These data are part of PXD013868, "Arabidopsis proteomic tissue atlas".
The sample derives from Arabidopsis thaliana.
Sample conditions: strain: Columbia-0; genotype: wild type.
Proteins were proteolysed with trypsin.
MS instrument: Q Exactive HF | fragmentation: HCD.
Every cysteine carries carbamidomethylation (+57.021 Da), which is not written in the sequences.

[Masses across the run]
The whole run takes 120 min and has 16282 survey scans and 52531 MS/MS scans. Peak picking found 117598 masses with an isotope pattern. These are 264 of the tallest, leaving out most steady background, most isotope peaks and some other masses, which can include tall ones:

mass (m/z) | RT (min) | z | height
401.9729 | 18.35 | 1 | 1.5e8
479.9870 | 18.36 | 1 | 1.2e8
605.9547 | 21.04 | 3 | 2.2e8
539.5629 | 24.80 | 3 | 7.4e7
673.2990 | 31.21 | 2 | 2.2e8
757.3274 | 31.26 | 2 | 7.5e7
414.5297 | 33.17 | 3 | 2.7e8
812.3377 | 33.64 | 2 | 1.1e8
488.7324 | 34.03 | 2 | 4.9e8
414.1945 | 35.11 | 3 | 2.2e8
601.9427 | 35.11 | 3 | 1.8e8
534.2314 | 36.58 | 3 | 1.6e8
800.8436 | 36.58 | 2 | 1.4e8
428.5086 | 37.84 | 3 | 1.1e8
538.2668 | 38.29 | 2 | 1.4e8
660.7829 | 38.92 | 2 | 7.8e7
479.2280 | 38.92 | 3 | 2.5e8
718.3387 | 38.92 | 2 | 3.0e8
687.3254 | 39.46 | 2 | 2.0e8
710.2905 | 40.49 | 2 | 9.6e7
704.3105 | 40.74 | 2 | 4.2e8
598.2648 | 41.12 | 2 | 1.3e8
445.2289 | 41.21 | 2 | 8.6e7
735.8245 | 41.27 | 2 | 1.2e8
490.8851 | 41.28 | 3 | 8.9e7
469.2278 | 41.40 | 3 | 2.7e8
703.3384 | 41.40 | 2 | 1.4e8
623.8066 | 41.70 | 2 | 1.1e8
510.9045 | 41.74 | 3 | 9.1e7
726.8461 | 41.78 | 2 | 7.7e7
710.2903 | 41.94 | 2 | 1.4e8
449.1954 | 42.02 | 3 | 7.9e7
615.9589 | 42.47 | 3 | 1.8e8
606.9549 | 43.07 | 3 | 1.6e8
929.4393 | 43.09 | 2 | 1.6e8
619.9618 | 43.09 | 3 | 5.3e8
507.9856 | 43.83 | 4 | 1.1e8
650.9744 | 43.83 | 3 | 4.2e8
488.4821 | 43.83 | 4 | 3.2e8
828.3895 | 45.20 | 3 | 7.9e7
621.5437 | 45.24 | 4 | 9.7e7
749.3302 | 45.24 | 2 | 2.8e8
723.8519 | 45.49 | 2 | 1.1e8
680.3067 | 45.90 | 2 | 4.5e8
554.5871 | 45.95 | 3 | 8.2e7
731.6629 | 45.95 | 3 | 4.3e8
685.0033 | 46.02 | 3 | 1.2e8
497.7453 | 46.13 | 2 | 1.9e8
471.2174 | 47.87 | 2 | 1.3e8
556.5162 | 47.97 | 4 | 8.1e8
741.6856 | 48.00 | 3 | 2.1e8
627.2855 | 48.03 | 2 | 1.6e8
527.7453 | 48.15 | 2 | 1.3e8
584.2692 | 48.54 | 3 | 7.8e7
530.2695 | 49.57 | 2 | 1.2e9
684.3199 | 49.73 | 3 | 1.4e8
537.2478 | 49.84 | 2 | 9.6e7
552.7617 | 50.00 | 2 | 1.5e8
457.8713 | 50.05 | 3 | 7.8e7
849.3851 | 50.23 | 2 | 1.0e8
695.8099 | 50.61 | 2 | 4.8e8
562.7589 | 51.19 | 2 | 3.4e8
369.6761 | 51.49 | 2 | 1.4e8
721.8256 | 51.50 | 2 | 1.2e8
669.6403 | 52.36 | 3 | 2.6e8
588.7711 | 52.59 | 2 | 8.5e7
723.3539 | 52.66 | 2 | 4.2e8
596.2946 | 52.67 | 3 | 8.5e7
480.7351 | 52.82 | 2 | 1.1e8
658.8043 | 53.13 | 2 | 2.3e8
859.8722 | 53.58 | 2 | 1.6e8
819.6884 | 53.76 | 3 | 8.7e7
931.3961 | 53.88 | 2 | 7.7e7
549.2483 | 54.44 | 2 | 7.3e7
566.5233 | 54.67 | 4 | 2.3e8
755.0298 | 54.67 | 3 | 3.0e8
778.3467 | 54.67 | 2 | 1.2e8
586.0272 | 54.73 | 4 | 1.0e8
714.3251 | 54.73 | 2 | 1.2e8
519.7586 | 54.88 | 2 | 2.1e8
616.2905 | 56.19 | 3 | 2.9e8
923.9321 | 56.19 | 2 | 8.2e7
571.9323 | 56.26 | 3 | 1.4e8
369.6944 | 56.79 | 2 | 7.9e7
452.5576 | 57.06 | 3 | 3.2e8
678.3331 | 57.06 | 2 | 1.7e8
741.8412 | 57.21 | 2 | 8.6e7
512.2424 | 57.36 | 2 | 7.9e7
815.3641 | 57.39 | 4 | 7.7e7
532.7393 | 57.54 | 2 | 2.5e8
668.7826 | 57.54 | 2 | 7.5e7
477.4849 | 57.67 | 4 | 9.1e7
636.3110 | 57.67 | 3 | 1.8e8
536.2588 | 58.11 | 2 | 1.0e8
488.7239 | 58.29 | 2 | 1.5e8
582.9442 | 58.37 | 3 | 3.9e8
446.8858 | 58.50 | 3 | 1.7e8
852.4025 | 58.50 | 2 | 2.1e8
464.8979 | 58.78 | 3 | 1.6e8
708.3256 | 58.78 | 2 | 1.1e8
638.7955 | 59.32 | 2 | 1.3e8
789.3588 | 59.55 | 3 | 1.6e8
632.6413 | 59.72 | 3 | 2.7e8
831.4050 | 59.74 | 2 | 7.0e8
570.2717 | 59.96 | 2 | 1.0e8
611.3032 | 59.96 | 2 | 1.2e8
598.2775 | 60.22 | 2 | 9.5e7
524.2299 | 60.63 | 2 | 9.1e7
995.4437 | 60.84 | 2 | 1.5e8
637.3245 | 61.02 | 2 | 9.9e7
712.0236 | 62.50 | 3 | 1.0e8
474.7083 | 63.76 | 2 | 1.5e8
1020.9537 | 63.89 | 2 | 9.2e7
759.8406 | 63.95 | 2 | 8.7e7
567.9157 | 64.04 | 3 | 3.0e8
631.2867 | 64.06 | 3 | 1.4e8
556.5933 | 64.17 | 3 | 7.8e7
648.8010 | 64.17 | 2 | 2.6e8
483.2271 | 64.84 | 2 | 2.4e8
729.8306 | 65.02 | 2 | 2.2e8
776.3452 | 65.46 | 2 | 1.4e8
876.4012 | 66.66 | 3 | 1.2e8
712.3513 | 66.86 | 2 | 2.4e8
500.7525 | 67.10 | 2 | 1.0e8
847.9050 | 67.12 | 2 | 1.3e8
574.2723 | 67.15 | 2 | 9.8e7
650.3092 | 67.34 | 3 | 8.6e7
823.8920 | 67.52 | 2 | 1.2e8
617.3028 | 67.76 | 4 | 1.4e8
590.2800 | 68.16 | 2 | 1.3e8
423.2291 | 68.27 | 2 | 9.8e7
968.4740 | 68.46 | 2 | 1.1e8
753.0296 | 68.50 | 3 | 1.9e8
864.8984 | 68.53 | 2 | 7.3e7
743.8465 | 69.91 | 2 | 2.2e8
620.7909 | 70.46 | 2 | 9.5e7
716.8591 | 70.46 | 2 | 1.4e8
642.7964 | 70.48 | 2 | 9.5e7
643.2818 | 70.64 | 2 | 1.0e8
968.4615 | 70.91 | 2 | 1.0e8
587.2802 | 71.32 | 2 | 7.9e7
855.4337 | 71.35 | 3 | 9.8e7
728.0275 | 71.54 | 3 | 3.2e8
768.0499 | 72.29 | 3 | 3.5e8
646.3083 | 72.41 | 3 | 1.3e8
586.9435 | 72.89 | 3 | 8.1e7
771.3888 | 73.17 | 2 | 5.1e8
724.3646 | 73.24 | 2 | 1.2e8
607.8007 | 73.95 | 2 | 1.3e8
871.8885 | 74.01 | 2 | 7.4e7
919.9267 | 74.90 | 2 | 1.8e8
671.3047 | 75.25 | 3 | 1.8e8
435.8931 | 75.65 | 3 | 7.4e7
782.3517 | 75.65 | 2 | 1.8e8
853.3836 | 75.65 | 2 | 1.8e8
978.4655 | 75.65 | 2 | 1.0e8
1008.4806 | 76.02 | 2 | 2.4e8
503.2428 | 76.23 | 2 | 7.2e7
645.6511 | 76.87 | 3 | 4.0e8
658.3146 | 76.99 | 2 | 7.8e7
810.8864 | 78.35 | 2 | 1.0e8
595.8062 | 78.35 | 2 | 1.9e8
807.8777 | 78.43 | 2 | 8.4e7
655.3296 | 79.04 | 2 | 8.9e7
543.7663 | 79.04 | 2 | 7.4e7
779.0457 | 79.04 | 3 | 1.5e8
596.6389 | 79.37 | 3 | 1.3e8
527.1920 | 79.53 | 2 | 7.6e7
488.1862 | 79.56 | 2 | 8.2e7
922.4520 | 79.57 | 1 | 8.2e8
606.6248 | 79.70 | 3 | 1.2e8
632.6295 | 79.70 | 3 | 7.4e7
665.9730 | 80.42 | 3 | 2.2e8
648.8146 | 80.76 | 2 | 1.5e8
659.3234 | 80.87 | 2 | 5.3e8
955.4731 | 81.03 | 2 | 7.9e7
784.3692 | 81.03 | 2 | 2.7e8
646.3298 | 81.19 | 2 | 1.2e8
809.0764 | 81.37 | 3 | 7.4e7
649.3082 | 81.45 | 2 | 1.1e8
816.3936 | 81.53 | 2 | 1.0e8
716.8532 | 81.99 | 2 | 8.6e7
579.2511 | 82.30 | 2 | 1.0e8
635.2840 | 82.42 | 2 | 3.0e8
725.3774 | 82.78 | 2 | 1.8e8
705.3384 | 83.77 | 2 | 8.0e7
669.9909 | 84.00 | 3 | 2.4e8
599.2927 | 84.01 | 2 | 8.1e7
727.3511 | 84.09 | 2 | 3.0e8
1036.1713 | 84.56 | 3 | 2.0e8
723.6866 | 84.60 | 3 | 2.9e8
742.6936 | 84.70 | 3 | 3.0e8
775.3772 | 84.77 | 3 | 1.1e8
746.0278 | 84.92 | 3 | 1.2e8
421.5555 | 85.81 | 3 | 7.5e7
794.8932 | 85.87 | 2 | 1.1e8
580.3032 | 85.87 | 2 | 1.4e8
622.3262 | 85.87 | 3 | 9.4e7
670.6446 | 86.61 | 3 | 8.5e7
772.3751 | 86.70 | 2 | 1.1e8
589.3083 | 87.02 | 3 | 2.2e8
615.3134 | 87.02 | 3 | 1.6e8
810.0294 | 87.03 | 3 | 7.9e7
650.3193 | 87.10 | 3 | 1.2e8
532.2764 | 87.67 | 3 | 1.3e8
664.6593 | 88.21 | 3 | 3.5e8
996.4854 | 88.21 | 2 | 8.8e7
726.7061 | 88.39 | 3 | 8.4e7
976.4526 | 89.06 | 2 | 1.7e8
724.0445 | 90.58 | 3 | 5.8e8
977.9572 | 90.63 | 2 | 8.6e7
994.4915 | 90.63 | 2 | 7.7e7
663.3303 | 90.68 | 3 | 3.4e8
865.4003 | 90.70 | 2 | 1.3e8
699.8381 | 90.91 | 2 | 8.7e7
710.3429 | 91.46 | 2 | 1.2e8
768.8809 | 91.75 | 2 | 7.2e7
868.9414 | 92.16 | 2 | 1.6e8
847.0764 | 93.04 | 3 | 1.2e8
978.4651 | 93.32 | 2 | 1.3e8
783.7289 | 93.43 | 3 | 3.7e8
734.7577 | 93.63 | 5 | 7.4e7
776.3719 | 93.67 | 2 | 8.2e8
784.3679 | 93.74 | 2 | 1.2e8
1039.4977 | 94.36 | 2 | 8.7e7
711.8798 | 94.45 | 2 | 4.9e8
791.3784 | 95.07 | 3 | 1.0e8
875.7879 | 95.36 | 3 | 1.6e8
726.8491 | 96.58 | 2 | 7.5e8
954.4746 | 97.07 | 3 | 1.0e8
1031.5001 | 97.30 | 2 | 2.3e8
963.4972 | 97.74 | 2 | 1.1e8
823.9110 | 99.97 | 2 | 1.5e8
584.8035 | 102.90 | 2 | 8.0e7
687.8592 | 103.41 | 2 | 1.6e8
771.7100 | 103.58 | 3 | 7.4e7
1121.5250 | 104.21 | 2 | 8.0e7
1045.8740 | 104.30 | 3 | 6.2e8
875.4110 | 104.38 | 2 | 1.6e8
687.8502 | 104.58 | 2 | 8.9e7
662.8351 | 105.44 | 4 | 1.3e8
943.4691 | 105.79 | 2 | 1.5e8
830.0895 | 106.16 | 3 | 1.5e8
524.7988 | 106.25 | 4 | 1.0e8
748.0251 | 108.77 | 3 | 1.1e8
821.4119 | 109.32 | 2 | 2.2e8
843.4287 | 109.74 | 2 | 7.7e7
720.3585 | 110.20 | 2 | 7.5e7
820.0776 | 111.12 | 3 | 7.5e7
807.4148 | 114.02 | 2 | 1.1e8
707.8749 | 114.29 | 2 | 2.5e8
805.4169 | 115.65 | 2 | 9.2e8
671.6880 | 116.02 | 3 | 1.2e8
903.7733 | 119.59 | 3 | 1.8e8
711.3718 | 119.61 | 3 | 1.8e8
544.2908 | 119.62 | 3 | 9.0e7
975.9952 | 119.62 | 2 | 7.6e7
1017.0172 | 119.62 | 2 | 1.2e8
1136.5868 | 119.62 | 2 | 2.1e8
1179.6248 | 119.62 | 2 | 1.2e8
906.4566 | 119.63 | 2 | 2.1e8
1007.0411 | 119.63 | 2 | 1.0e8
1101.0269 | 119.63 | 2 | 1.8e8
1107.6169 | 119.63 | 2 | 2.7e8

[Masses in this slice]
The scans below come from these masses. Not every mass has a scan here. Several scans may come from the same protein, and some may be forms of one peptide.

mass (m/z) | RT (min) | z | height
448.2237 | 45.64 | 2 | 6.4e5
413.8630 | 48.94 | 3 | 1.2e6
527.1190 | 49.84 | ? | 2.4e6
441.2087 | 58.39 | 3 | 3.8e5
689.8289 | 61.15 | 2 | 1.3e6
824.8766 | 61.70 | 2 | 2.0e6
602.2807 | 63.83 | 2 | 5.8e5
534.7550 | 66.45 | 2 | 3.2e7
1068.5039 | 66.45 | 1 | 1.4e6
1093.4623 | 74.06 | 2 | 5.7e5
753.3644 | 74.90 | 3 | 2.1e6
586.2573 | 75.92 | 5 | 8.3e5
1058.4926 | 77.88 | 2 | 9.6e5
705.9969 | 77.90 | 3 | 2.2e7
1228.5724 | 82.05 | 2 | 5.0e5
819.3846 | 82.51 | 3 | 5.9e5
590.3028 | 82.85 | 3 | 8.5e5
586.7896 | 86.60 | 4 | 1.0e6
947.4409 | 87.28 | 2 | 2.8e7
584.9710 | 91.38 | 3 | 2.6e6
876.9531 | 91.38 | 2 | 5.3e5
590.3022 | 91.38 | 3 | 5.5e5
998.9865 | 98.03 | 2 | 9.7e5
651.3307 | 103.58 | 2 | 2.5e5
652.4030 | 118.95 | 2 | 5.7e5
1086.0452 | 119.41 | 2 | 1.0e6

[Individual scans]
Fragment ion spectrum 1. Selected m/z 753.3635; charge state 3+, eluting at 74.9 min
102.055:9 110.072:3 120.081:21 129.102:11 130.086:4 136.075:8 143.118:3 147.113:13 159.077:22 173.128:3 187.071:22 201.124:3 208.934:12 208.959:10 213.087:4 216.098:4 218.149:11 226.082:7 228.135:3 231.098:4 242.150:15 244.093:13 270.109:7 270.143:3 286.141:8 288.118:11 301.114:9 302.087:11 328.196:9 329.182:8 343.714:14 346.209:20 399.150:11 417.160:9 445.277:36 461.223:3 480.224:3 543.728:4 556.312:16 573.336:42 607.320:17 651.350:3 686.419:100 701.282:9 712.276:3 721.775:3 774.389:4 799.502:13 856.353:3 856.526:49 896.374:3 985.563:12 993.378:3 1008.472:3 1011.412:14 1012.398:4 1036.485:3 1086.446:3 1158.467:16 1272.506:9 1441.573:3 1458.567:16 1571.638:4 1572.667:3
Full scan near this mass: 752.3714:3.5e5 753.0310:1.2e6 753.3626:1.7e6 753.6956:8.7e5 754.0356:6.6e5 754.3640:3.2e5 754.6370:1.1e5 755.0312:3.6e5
Sequences that fit: not identified
Part of the spectrum fits: DATEVNHEDFNEGIIQVQAK [z=3] - y1 147.11, b2 187.07, y2 218.15, b3 288.12, y3 346.21, b4 417.16, y4 445.28, y5 573.34, y6 686.42, y7 799.50, y8 856.53, b8 896.37, y9 985.56, b10 1158.47, b11 1272.51

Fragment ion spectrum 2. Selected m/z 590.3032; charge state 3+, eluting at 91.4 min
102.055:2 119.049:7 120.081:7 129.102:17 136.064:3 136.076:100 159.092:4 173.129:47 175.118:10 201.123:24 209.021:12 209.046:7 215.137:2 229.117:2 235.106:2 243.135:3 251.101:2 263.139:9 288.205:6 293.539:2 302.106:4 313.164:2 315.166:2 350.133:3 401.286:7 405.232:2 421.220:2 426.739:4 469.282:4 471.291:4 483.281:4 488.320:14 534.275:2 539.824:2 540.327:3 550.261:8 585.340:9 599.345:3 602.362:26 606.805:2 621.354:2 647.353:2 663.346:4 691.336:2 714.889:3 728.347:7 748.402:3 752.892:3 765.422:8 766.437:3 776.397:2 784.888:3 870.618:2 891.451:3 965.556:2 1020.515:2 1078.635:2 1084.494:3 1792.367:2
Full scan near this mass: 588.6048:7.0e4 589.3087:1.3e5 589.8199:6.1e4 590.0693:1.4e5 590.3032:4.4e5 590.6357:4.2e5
Sequences that fit:
- SLLGWKEYELEVM[+15.9949]R (prob. 0.99)
From: Carbamoyl phosphate synthase arginine-specific large chain, chloroplastic (CARB, Q42601)
Peaks accounted for:
175.12: y1
421.22: y3
550.26: y4
663.35: y5
1084.49: y8
728.35: y11++
784.89: y12++
201.12: b2
599.35: y5-CH4SO
891.45: y7-CH4SO
752.89: y12-CH4SO++
173.13: a2
215.14: EL-CO internal
229.12: EV internal
243.14: EL internal
102.06: immonium E
136.08: immonium Y
159.09: immonium W

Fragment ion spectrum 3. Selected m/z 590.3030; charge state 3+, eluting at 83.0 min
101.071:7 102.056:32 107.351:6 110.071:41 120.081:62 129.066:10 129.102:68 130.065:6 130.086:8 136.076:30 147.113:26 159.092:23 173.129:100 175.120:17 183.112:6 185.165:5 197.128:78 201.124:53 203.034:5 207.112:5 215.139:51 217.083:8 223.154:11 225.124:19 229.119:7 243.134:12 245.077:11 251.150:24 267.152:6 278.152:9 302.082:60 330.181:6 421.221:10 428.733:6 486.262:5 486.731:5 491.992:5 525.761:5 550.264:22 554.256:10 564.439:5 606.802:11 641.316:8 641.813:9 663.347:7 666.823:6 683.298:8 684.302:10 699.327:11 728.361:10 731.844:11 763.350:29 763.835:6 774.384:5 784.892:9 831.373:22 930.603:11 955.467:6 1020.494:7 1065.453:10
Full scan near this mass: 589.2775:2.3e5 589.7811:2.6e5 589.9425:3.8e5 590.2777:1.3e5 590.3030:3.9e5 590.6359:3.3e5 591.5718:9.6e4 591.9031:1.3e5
The same precursor as scan 2, but 8 min earlier. Recurring here: scan 2's b2, y1, y3, y4, y5, y11++ and y12++.
Sequences that fit:
- SLLGWKEYELEVM[+15.9949]R (prob. 0.99)
From: Carbamoyl phosphate synthase arginine-specific large chain, chloroplastic (CARB, Q42601)
Peaks accounted for:
175.12: y1
421.22: y3
550.26: y4
663.35: y5
955.47: y7
606.80: y9++
728.36: y11++
784.89: y12++
201.12: b2
774.38: y6-H2O
183.11: b2-H2O
173.13: a2
102.06: immonium E
136.08: immonium Y
159.09: immonium W

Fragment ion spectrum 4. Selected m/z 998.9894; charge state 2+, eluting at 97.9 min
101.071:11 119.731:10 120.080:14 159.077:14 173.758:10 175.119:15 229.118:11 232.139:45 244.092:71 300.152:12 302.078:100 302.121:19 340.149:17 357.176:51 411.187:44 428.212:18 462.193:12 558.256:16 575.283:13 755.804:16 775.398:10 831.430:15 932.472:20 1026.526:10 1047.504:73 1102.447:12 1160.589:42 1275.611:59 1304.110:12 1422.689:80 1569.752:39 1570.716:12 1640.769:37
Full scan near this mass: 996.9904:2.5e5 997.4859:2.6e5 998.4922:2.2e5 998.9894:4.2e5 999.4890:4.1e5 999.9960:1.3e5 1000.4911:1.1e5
Sequences that fit:
- QDIAFFDIDTNTGEVVGR (prob. 0.90)
From: ABC transporter B family member 4 (ABCB4, O80725)
Peaks accounted for:
175.12: y1
232.14: y2
831.43: y8
932.47: y9
1047.50: y10
1160.59: y11
1275.61: y12
1422.69: y13
1569.75: y14
1640.77: y15
244.09: b2
357.18: b3
428.21: b4
575.28: b5
340.15: b3-NH3
411.19: b4-NH3
558.26: b5-NH3
101.07: a1
159.08: TG internal
229.12: DI internal
300.15: DIA internal
120.08: immonium F

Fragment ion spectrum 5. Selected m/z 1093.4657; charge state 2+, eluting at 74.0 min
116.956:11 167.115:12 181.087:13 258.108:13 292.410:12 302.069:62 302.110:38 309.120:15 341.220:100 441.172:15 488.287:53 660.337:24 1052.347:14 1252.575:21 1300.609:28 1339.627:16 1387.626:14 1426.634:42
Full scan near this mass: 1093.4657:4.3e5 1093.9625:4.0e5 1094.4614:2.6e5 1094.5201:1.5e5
Sequences that fit:
- ESQNDGESSSN[+0.9840]GSVFGDFPPK (prob. 0.75)
From: Beta-ketoacyl-[acyl-carrier-protein] synthase III, chloroplastic (At1g62640, P49243), if the peptide is right
Peaks accounted for:
341.22: y3
488.29: y4
660.34: y6
1252.58: y12
1339.63: y13
1426.63: y14
441.17: b4-H2O

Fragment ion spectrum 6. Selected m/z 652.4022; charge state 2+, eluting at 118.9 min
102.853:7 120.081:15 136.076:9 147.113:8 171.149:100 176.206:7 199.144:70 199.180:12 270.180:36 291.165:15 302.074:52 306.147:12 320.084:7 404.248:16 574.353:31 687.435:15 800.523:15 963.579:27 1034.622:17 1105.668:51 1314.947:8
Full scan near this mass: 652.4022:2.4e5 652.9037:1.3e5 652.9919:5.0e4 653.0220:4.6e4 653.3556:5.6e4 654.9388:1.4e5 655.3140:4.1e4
Sequences that fit:
- VVAAYLLAVLSGK (prob. 0.99)
From: hypothetical protein (AT9943_LOCUS7855, A0A5S9X1S0)
Peaks accounted for:
147.11: y1
291.17: y3
404.25: y4
574.35: y6
687.44: y7
800.52: y8
963.58: y9
1034.62: y10
1105.67: y11
199.14: b2
270.18: b3
171.15: a2
136.08: immonium Y

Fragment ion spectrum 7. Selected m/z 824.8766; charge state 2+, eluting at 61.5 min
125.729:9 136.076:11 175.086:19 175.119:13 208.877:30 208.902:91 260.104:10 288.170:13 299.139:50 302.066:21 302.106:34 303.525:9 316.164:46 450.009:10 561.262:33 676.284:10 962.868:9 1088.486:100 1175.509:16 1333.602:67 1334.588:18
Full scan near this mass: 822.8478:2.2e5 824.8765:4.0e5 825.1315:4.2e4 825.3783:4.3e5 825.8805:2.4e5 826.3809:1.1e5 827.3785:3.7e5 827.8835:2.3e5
Sequences that fit:
- IW[+15.9949]GTSPDSIDAAEDR (prob. 0.40)
From: Carbamoyl phosphate synthase arginine-specific large chain, chloroplastic (CARB, Q42601), if the peptide is right
Peaks accounted for:
175.12: y1
676.28: y6
1175.51: y11
1333.60: y13
316.16: b2
561.26: b5
1088.49: b10
288.17: a2
260.10: W[+15.9949]G internal

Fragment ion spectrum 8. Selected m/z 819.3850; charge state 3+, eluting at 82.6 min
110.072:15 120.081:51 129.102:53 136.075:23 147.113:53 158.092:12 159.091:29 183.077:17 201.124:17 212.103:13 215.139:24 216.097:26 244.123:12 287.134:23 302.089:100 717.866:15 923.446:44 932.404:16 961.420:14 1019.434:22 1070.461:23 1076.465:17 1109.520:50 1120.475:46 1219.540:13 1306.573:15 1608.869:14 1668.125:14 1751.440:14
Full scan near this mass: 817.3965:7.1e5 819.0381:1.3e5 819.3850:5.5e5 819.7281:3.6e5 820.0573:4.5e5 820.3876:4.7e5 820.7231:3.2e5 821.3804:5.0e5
Sequences that fit:
- SGAAVLNDHWVSVTSGSEDYSFK (prob. 0.90)
From: Paired amphipathic helix protein Sin3-like 2 (SNL2, Q9LFQ3)
Peaks accounted for:
147.11: y1
932.40: y8
1019.43: y9
1120.48: y10
1219.54: y11
1306.57: y12
216.10: b3
287.13: b4
129.10: y1-H2O
201.12: VT internal
110.07: immonium H
120.08: immonium F
136.08: immonium Y
159.09: immonium W

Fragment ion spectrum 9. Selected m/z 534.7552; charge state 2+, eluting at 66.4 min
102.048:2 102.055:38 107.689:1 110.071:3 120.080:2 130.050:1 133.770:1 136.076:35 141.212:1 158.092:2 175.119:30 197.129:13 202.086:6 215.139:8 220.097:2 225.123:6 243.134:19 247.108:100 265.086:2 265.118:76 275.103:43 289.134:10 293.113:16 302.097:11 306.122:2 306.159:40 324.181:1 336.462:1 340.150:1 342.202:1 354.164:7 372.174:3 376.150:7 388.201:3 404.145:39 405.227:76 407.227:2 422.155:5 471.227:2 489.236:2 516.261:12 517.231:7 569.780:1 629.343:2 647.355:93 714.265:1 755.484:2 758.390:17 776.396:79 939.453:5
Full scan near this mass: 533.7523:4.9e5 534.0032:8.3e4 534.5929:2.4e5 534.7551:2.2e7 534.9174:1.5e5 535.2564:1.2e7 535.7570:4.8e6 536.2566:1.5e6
Sequences that fit:
- EYELEVMR (prob. 0.99)
From: Carbamoyl phosphate synthase arginine-specific large chain, chloroplastic (CARB, Q42601)
Peaks accounted for:
175.12: y1
306.16: y2
405.23: y3
647.36: y5
324.18: y5++
776.40: y6
939.45: y7
293.11: b2
422.16: b3
158.09: y1-NH3
289.13: y2-NH3
388.20: y3-NH3
516.26: y4-H2O
629.34: y5-H2O
758.39: y6-H2O
275.10: b2-H2O
404.15: b3-H2O
517.23: b4-H2O
102.06: a1
265.12: a2
215.14: EL-CO internal
225.12: EL-H2O internal
243.13: EL internal
342.20: LEV internal
354.16: ELE-H2O internal
372.17: ELE internal
136.08: immonium Y

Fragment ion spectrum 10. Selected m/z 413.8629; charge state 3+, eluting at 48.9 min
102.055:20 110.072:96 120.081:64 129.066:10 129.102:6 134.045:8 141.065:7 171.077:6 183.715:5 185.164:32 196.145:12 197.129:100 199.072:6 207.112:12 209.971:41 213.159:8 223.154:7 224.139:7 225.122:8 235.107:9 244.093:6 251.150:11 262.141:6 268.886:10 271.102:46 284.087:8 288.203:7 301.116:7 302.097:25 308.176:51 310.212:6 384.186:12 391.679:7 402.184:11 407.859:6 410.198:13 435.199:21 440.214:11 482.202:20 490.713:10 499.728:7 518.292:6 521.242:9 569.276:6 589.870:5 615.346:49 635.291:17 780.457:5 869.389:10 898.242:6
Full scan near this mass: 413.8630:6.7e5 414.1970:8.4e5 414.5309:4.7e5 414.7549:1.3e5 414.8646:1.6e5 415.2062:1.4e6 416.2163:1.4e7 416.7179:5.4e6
Sequences that fit:
- QLESFNHLHD (prob. 0.99)
From: Cysteine proteinase inhibitor 1 (CYS1, Q945Q1)
Peaks accounted for:
134.05: y1
271.10: y2
384.19: y3
521.24: y4
635.29: y5
391.68: y6++
869.39: y7
435.20: y7++
499.73: y8++
490.71: y8-H2O++
224.14: b2-H2O
225.12: b2-NH3
440.21: b4-H2O
407.86: parent-H2O+++
102.06: immonium E
110.07: immonium H
120.08: immonium F

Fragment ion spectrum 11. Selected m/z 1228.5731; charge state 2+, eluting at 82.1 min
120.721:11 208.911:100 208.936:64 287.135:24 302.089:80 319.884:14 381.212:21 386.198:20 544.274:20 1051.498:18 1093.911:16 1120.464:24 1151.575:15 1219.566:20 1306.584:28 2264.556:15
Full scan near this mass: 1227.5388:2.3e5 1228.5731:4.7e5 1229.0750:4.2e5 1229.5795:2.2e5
The same neutral mass as scan 8, in a different charge state. The peaks in common include scan 8's b4, y10, y11 and y12.
Sequences that fit:
- SGAAVLNDHWVSVTSGSEDYSFK (prob. 0.90)
From: Paired amphipathic helix protein Sin3-like 2 (SNL2, Q9LFQ3)
Peaks accounted for:
381.21: y3
544.27: y4
1120.46: y10
1219.57: y11
1306.58: y12
287.14: b4
386.20: b5
1051.50: b10

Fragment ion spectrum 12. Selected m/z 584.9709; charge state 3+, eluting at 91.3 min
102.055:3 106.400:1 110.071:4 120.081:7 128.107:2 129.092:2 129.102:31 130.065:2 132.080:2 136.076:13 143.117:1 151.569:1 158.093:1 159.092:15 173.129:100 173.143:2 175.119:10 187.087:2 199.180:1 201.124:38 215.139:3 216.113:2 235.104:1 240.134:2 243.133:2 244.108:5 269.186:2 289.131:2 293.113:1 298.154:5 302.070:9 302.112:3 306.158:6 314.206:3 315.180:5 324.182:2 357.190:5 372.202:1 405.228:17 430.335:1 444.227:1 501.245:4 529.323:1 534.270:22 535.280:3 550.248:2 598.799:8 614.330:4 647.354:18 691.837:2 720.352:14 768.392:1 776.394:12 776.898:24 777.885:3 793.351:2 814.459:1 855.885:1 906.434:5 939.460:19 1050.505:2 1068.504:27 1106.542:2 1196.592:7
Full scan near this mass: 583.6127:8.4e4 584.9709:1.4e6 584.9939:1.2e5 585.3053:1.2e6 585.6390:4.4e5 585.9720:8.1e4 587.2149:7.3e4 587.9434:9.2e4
Relative to scan 3, this peptide measures about 16.00 Da lighter. Shared peaks include scan 3's b2 and y1. Shifted by that mass, divided by the ion's charge: scan 3's y3 to 405.23, y4 to 534.27, y5 to 647.35, y7 to 939.46, y9++ to 598.80.
Sequences that fit:
- SLLGWKEYELEVMR (prob. 0.99)
From: Carbamoyl phosphate synthase arginine-specific large chain, chloroplastic (CARB, Q42601)
Peaks accounted for:
175.12: y1
306.16: y2
405.23: y3
534.27: y4
647.35: y5
324.18: y5++
776.39: y6
939.46: y7
1068.50: y8
1196.59: y9
598.80: y9++
691.84: y10++
720.35: y11++
776.90: y12++
201.12: b2
314.21: b3
814.46: b7
1106.54: b9
158.09: y1-NH3
289.13: y2-NH3
315.18: y5-H2O++
1050.51: y8-H2O
768.39: y12-NH3++
173.13: a2
215.14: EL-CO internal
216.11: GW-CO internal
243.13: EL internal
244.11: GW internal
293.11: EY internal
357.19: LGW internal
372.20: GWK internal
444.23: WKE internal
501.25: GWKE internal
550.25: KEYE internal
102.06: immonium E
136.08: immonium Y
159.09: immonium W

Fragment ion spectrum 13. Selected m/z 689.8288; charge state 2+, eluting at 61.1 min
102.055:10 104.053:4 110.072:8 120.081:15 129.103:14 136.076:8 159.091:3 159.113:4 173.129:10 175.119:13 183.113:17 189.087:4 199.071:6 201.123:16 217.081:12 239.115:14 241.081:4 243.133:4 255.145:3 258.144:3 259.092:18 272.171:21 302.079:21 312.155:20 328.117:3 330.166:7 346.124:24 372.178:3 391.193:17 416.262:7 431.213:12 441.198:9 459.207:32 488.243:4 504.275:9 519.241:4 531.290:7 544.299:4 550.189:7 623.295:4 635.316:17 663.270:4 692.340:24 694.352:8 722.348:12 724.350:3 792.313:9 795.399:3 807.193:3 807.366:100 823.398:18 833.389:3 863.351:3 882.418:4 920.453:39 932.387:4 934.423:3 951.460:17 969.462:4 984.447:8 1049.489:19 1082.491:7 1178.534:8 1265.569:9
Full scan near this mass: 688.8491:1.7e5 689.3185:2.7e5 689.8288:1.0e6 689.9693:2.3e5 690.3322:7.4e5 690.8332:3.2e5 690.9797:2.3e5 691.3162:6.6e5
Sequences that fit:
- LSEEIN[+0.9840]GMISER (prob. 0.99)
From: Syntaxin-51 (SYP51, Q9SA23)
Peaks accounted for:
175.12: y1
391.19: y3
504.28: y4
635.32: y5
692.34: y6
807.37: y7
920.45: y8
1049.49: y9
1178.53: y10
1265.57: y11
201.12: b2
330.17: b3
459.21: b4
183.11: b2-H2O
312.16: b3-H2O
441.20: b4-H2O
173.13: a2
431.21: a4
189.09: SE-CO internal
199.07: SE-H2O internal
217.08: SE internal
241.08: EE-H2O internal
243.13: EI internal
259.09: EE internal
346.12: SEE internal
372.18: EEI internal
102.06: immonium E
104.05: immonium M

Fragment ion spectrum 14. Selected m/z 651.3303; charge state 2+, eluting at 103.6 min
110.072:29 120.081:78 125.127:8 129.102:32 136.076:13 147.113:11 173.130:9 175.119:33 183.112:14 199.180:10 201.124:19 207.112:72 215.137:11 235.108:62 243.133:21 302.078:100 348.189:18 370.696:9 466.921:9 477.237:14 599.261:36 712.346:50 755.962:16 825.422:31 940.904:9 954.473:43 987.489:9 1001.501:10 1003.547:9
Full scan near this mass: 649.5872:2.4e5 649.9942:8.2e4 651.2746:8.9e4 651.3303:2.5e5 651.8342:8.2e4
Sequences that fit:
- SFLEILNM[+15.9949]YR (prob. 0.99)
From: Paired amphipathic helix protein Sin3-like 2 (SNL2, Q9LFQ3) (or a close relative)
Peaks accounted for:
175.12: y1
599.26: y4
712.35: y5
825.42: y6
954.47: y7
235.11: b2
348.19: b3
477.24: b4
207.11: a2
215.14: LE-CO internal
243.13: LE internal
120.08: immonium F
136.08: immonium Y

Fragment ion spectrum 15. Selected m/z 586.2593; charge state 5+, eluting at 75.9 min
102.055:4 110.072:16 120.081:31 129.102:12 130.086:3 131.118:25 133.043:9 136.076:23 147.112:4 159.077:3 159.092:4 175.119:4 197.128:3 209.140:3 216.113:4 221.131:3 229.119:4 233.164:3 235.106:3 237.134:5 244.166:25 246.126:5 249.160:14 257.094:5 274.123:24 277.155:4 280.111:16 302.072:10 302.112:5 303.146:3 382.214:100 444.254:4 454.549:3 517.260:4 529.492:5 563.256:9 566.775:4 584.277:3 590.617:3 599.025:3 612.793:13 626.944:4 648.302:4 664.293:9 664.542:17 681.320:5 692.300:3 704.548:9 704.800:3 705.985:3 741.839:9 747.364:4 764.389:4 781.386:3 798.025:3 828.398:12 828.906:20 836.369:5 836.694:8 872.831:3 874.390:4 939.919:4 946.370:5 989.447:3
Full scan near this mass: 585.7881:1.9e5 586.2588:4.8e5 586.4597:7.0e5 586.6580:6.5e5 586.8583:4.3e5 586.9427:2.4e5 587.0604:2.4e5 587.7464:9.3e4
Sequences that fit:
- LCFDGGYHVMDEAAHVCSDYRPTAR (prob. 0.99)
From: anthranilate phosphoribosyltransferase (AT9943_LOCUS19440, A0A7G2FDD9)
Peaks accounted for:
175.12: y1
444.25: y4
382.21: y6++
563.26: y9++
612.79: y10++
681.32: y11++
454.55: y11+++
874.39: y15++
939.92: y16++
626.94: y16+++
989.45: y17++
798.03: y21+++
836.37: y22+++
274.12: b2
246.13: a2
209.14: HV-CO internal
237.13: HV internal
102.06: immonium E
110.07: immonium H
120.08: immonium F
133.04: immonium C(cam)
136.08: immonium Y

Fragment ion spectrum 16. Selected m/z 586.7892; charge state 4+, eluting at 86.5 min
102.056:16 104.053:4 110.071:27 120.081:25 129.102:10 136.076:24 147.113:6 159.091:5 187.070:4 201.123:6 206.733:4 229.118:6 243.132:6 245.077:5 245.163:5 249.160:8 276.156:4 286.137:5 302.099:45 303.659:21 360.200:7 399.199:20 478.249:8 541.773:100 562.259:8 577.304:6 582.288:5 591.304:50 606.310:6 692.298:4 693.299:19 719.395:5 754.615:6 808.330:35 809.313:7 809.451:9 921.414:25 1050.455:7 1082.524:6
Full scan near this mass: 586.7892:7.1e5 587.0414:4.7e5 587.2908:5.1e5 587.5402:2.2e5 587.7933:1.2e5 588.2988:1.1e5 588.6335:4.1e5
Sequences that fit:
- RPSHQLFTDVLELDMYHDK (prob. 0.99)
From: anthranilate phosphoribosyltransferase (AT9943_LOCUS19440, A0A7G2FDD9)
Peaks accounted for:
147.11: y1
399.20: y3
562.26: y4
693.30: y5
808.33: y6
921.41: y7
1050.46: y8
478.25: b4
606.31: b5
303.66: b5++
719.40: b6
360.20: b6++
1082.52: b9
541.77: b9++
591.30: b10++
129.10: y1-H2O
582.29: parent-H2O++++
201.12: LD-CO internal
229.12: LD internal
243.13: LE internal
102.06: immonium E
104.05: immonium M
110.07: immonium H
120.08: immonium F
136.08: immonium Y

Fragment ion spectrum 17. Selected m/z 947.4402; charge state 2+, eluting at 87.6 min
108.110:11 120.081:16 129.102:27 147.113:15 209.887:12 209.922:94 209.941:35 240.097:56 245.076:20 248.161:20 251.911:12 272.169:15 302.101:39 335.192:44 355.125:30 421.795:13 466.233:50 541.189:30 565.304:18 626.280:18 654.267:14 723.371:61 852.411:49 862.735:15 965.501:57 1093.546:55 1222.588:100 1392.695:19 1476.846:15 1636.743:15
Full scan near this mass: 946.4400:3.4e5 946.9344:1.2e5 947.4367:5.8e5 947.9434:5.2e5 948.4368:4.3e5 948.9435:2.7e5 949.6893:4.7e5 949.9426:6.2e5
Sequences that fit:
- EQDEGLEQLEGTVMSTK (prob. 0.99)
From: Syntaxin-51 (SYP51, Q9SA23)
Peaks accounted for:
147.11: y1
248.16: y2
335.19: y3
466.23: y4
565.30: y5
723.37: y7
852.41: y8
965.50: y9
1093.55: y10
1222.59: y11
1392.70: y13
1636.74: y15
129.10: y1-H2O
240.10: b2-H2O
355.13: b3-H2O
541.19: b5-H2O
654.27: b6-H2O
245.08: DE internal

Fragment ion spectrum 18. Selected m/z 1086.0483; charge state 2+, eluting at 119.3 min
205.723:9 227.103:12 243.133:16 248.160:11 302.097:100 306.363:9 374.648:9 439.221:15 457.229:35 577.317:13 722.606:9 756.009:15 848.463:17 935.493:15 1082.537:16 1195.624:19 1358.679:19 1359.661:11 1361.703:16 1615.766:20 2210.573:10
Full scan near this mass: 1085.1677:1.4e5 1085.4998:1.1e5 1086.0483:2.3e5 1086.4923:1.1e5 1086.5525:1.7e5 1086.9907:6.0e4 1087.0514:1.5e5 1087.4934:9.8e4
Sequences that fit:
- ELVDVEQYLM[+15.9949]SGTLSEITK (prob. 0.99)
From: Carbamoyl phosphate synthase arginine-specific large chain, chloroplastic (CARB, Q42601)
Peaks accounted for:
248.16: y2
577.32: y5
848.46: y8
935.49: y9
1082.54: y10
1195.62: y11
1358.68: y12
1615.77: y14
243.13: b2
457.23: b4
439.22: b4-H2O

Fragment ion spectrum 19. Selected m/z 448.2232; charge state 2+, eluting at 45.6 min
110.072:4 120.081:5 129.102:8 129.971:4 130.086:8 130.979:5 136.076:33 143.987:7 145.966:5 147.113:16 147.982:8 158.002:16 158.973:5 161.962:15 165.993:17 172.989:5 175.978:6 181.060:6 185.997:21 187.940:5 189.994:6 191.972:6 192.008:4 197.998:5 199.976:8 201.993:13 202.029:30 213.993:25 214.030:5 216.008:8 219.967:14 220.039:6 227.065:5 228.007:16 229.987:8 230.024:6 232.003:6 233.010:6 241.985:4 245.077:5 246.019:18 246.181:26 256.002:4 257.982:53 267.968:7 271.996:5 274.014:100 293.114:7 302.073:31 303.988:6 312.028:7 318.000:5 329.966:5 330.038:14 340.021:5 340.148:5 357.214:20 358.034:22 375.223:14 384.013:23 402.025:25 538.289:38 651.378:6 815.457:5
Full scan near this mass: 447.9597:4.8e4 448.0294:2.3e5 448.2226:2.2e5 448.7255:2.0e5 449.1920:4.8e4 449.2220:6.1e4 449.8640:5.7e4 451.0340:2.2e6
Sequences that fit:
- EDLYEVK (prob. 0.99)
From: Carbamoyl phosphate synthase arginine-specific large chain, chloroplastic (CARB, Q42601)
Peaks accounted for:
147.11: y1
246.18: y2
375.22: y3
538.29: y4
651.38: y5
245.08: b2
129.10: y1-H2O
130.09: y1-NH3
357.21: y3-H2O
227.07: b2-H2O
340.15: b3-H2O
136.08: immonium Y

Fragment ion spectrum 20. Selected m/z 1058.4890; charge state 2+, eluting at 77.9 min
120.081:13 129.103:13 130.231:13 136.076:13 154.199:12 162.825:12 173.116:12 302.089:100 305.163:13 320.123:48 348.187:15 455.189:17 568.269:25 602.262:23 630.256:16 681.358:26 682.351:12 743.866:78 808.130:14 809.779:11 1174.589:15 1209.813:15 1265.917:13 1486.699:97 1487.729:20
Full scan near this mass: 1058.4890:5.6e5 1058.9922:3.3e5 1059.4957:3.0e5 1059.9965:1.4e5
Sequences that fit:
- FGDYFPGTGHIQDIGYGSGK (prob. 0.90)
From: Histone deacetylase 19 (HDA19, O22446)
Peaks accounted for:
348.19: y4
568.27: y6
681.36: y7
1174.59: y11
743.87: y15++
320.12: b3
630.26: b5
129.10: y1-H2O
602.26: a5
120.08: immonium F
136.08: immonium Y

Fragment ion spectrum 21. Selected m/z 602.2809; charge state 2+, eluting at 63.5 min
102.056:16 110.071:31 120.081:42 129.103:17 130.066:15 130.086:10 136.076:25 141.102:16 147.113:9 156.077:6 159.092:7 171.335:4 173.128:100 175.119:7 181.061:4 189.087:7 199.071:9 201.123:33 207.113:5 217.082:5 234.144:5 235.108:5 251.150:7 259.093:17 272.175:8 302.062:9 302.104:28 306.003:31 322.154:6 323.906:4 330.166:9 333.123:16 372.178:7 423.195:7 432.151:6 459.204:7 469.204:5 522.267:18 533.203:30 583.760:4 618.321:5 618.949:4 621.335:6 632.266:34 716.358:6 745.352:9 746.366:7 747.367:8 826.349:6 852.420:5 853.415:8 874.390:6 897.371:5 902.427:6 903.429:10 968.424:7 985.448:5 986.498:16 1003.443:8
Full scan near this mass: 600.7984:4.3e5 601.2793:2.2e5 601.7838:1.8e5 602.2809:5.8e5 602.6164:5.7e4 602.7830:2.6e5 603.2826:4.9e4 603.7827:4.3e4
Sequences that fit:
- SIEEIVTM[+15.9949]EH (prob. 0.99)
From: Mediator of RNA polymerase II transcription subunit 9 (MED9, Q8RWA2)
Peaks accounted for:
156.08: y1
432.15: y3
533.20: y4
632.27: y5
745.35: y6
874.39: y7
1003.44: y8
201.12: b2
330.17: b3
459.20: b4
469.20: y4-CH4SO
985.45: y8-H2O
173.13: a2
372.18: IEE internal
102.06: immonium E
110.07: immonium H

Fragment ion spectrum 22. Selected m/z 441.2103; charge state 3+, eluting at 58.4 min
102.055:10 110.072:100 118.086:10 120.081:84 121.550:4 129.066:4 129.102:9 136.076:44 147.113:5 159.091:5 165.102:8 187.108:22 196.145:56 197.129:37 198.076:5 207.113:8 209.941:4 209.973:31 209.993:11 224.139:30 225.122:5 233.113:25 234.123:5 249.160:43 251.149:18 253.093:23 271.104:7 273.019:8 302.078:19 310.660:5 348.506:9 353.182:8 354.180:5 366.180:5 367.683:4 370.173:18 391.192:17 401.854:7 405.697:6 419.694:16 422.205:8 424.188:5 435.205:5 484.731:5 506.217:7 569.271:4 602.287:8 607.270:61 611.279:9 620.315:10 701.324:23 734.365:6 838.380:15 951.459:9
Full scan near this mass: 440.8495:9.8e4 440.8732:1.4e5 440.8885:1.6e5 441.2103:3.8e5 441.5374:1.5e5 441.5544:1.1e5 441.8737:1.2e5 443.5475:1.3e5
Sequences that fit:
- [-17.0265]-QLESFNHLHDV (prob. 0.99)
From: Cysteine proteinase inhibitor 1 (CYS1, Q945Q1)
Peaks accounted for:
118.09: y1
233.11: y2
370.17: y3
620.32: y5
310.66: y5++
734.37: y6
367.68: y6++
484.73: y8++
225.12: b2
207.11: b2-H2O
197.13: a2
435.21: parent-H2O+++
366.18: LHD internal
102.06: immonium E
110.07: immonium H
120.08: immonium F

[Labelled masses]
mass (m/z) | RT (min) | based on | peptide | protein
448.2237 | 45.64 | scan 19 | EDLYEVK | CARB
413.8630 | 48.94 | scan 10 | QLESFNHLHD | CYS1
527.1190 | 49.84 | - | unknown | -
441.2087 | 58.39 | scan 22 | [-17.0265]-QLESFNHLHDV | CYS1
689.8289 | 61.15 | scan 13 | LSEEIN[+0.9840]GMISER | SYP51
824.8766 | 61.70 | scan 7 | IW[+15.9949]GTSPDSIDAAEDR (only a guess) | CARB, if the peptide is right
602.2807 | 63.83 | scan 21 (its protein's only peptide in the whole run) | SIEEIVTM[+15.9949]EH | MED9 (rests on one peptide)
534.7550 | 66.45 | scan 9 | EYELEVMR | CARB
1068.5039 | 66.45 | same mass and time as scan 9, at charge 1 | EYELEVMR | CARB
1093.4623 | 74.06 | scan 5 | ESQNDGESSSN[+0.9840]GSVFGDFPPK (uncertain) | At1g62640, if the peptide is right
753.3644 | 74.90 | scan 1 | unknown | -
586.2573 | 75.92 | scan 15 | LCFDGGYHVMDEAAHVCSDYRPTAR | anthranilate phosphoribosyltransferase (A0A7G2FDD9)
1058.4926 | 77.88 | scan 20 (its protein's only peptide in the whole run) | FGDYFPGTGHIQDIGYGSGK | HDA19 (rests on one peptide)
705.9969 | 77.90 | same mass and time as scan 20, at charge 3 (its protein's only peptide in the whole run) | FGDYFPGTGHIQDIGYGSGK | HDA19 (rests on one peptide)
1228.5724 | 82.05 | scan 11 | SGAAVLNDHWVSVTSGSEDYSFK | SNL2
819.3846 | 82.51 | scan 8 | SGAAVLNDHWVSVTSGSEDYSFK | SNL2
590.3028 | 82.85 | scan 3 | SLLGWKEYELEVM[+15.9949]R | CARB
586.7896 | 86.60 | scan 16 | RPSHQLFTDVLELDMYHDK | anthranilate phosphoribosyltransferase (A0A7G2FDD9)
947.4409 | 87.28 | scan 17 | EQDEGLEQLEGTVMSTK | SYP51
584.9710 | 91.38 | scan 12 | SLLGWKEYELEVMR | CARB
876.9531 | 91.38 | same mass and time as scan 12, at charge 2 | SLLGWKEYELEVMR | CARB
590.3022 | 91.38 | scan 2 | SLLGWKEYELEVM[+15.9949]R | CARB
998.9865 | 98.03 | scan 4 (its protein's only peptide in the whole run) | QDIAFFDIDTNTGEVVGR | ABCB4 (rests on one peptide)
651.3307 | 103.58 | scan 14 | SFLEILNM[+15.9949]YR | SNL2 (or a close relative)
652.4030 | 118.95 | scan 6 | VVAAYLLAVLSGK | hypothetical protein (A0A5S9X1S0)
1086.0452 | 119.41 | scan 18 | ELVDVEQYLM[+15.9949]SGTLSEITK | CARB

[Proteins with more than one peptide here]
- Scans 2, 3, 9, 12, 18 and 19: 4 peptides of Carbamoyl phosphate synthase arginine-specific large chain, chloroplastic (CARB, Q42601). These scans cover residues 301-314 and 559-584 of its 1187 residues. Scan 7 may belong here too.
- Scans 8, 11 and 14: 2 peptides of Paired amphipathic helix protein Sin3-like 2 (SNL2, Q9LFQ3). These scans cover residues 157-166 and 488-510 of its 1367 residues. 1 of the peptides could also come from a close relative.
- Scans 10 and 22: 2 peptides of Cysteine proteinase inhibitor 1 (CYS1, Q945Q1). These scans cover residues 91-101 of its 101 residues.
- Scans 13 and 17: 2 peptides of Syntaxin-51 (SYP51, Q9SA23). These scans cover residues 18-29 and 141-157 of its 232 residues.
- Scans 15 and 16: 2 peptides of anthranilate phosphoribosyltransferase (AT9943_LOCUS19440, A0A7G2FDD9). These scans cover residues 63-81 and 602-626 of its 1493 residues.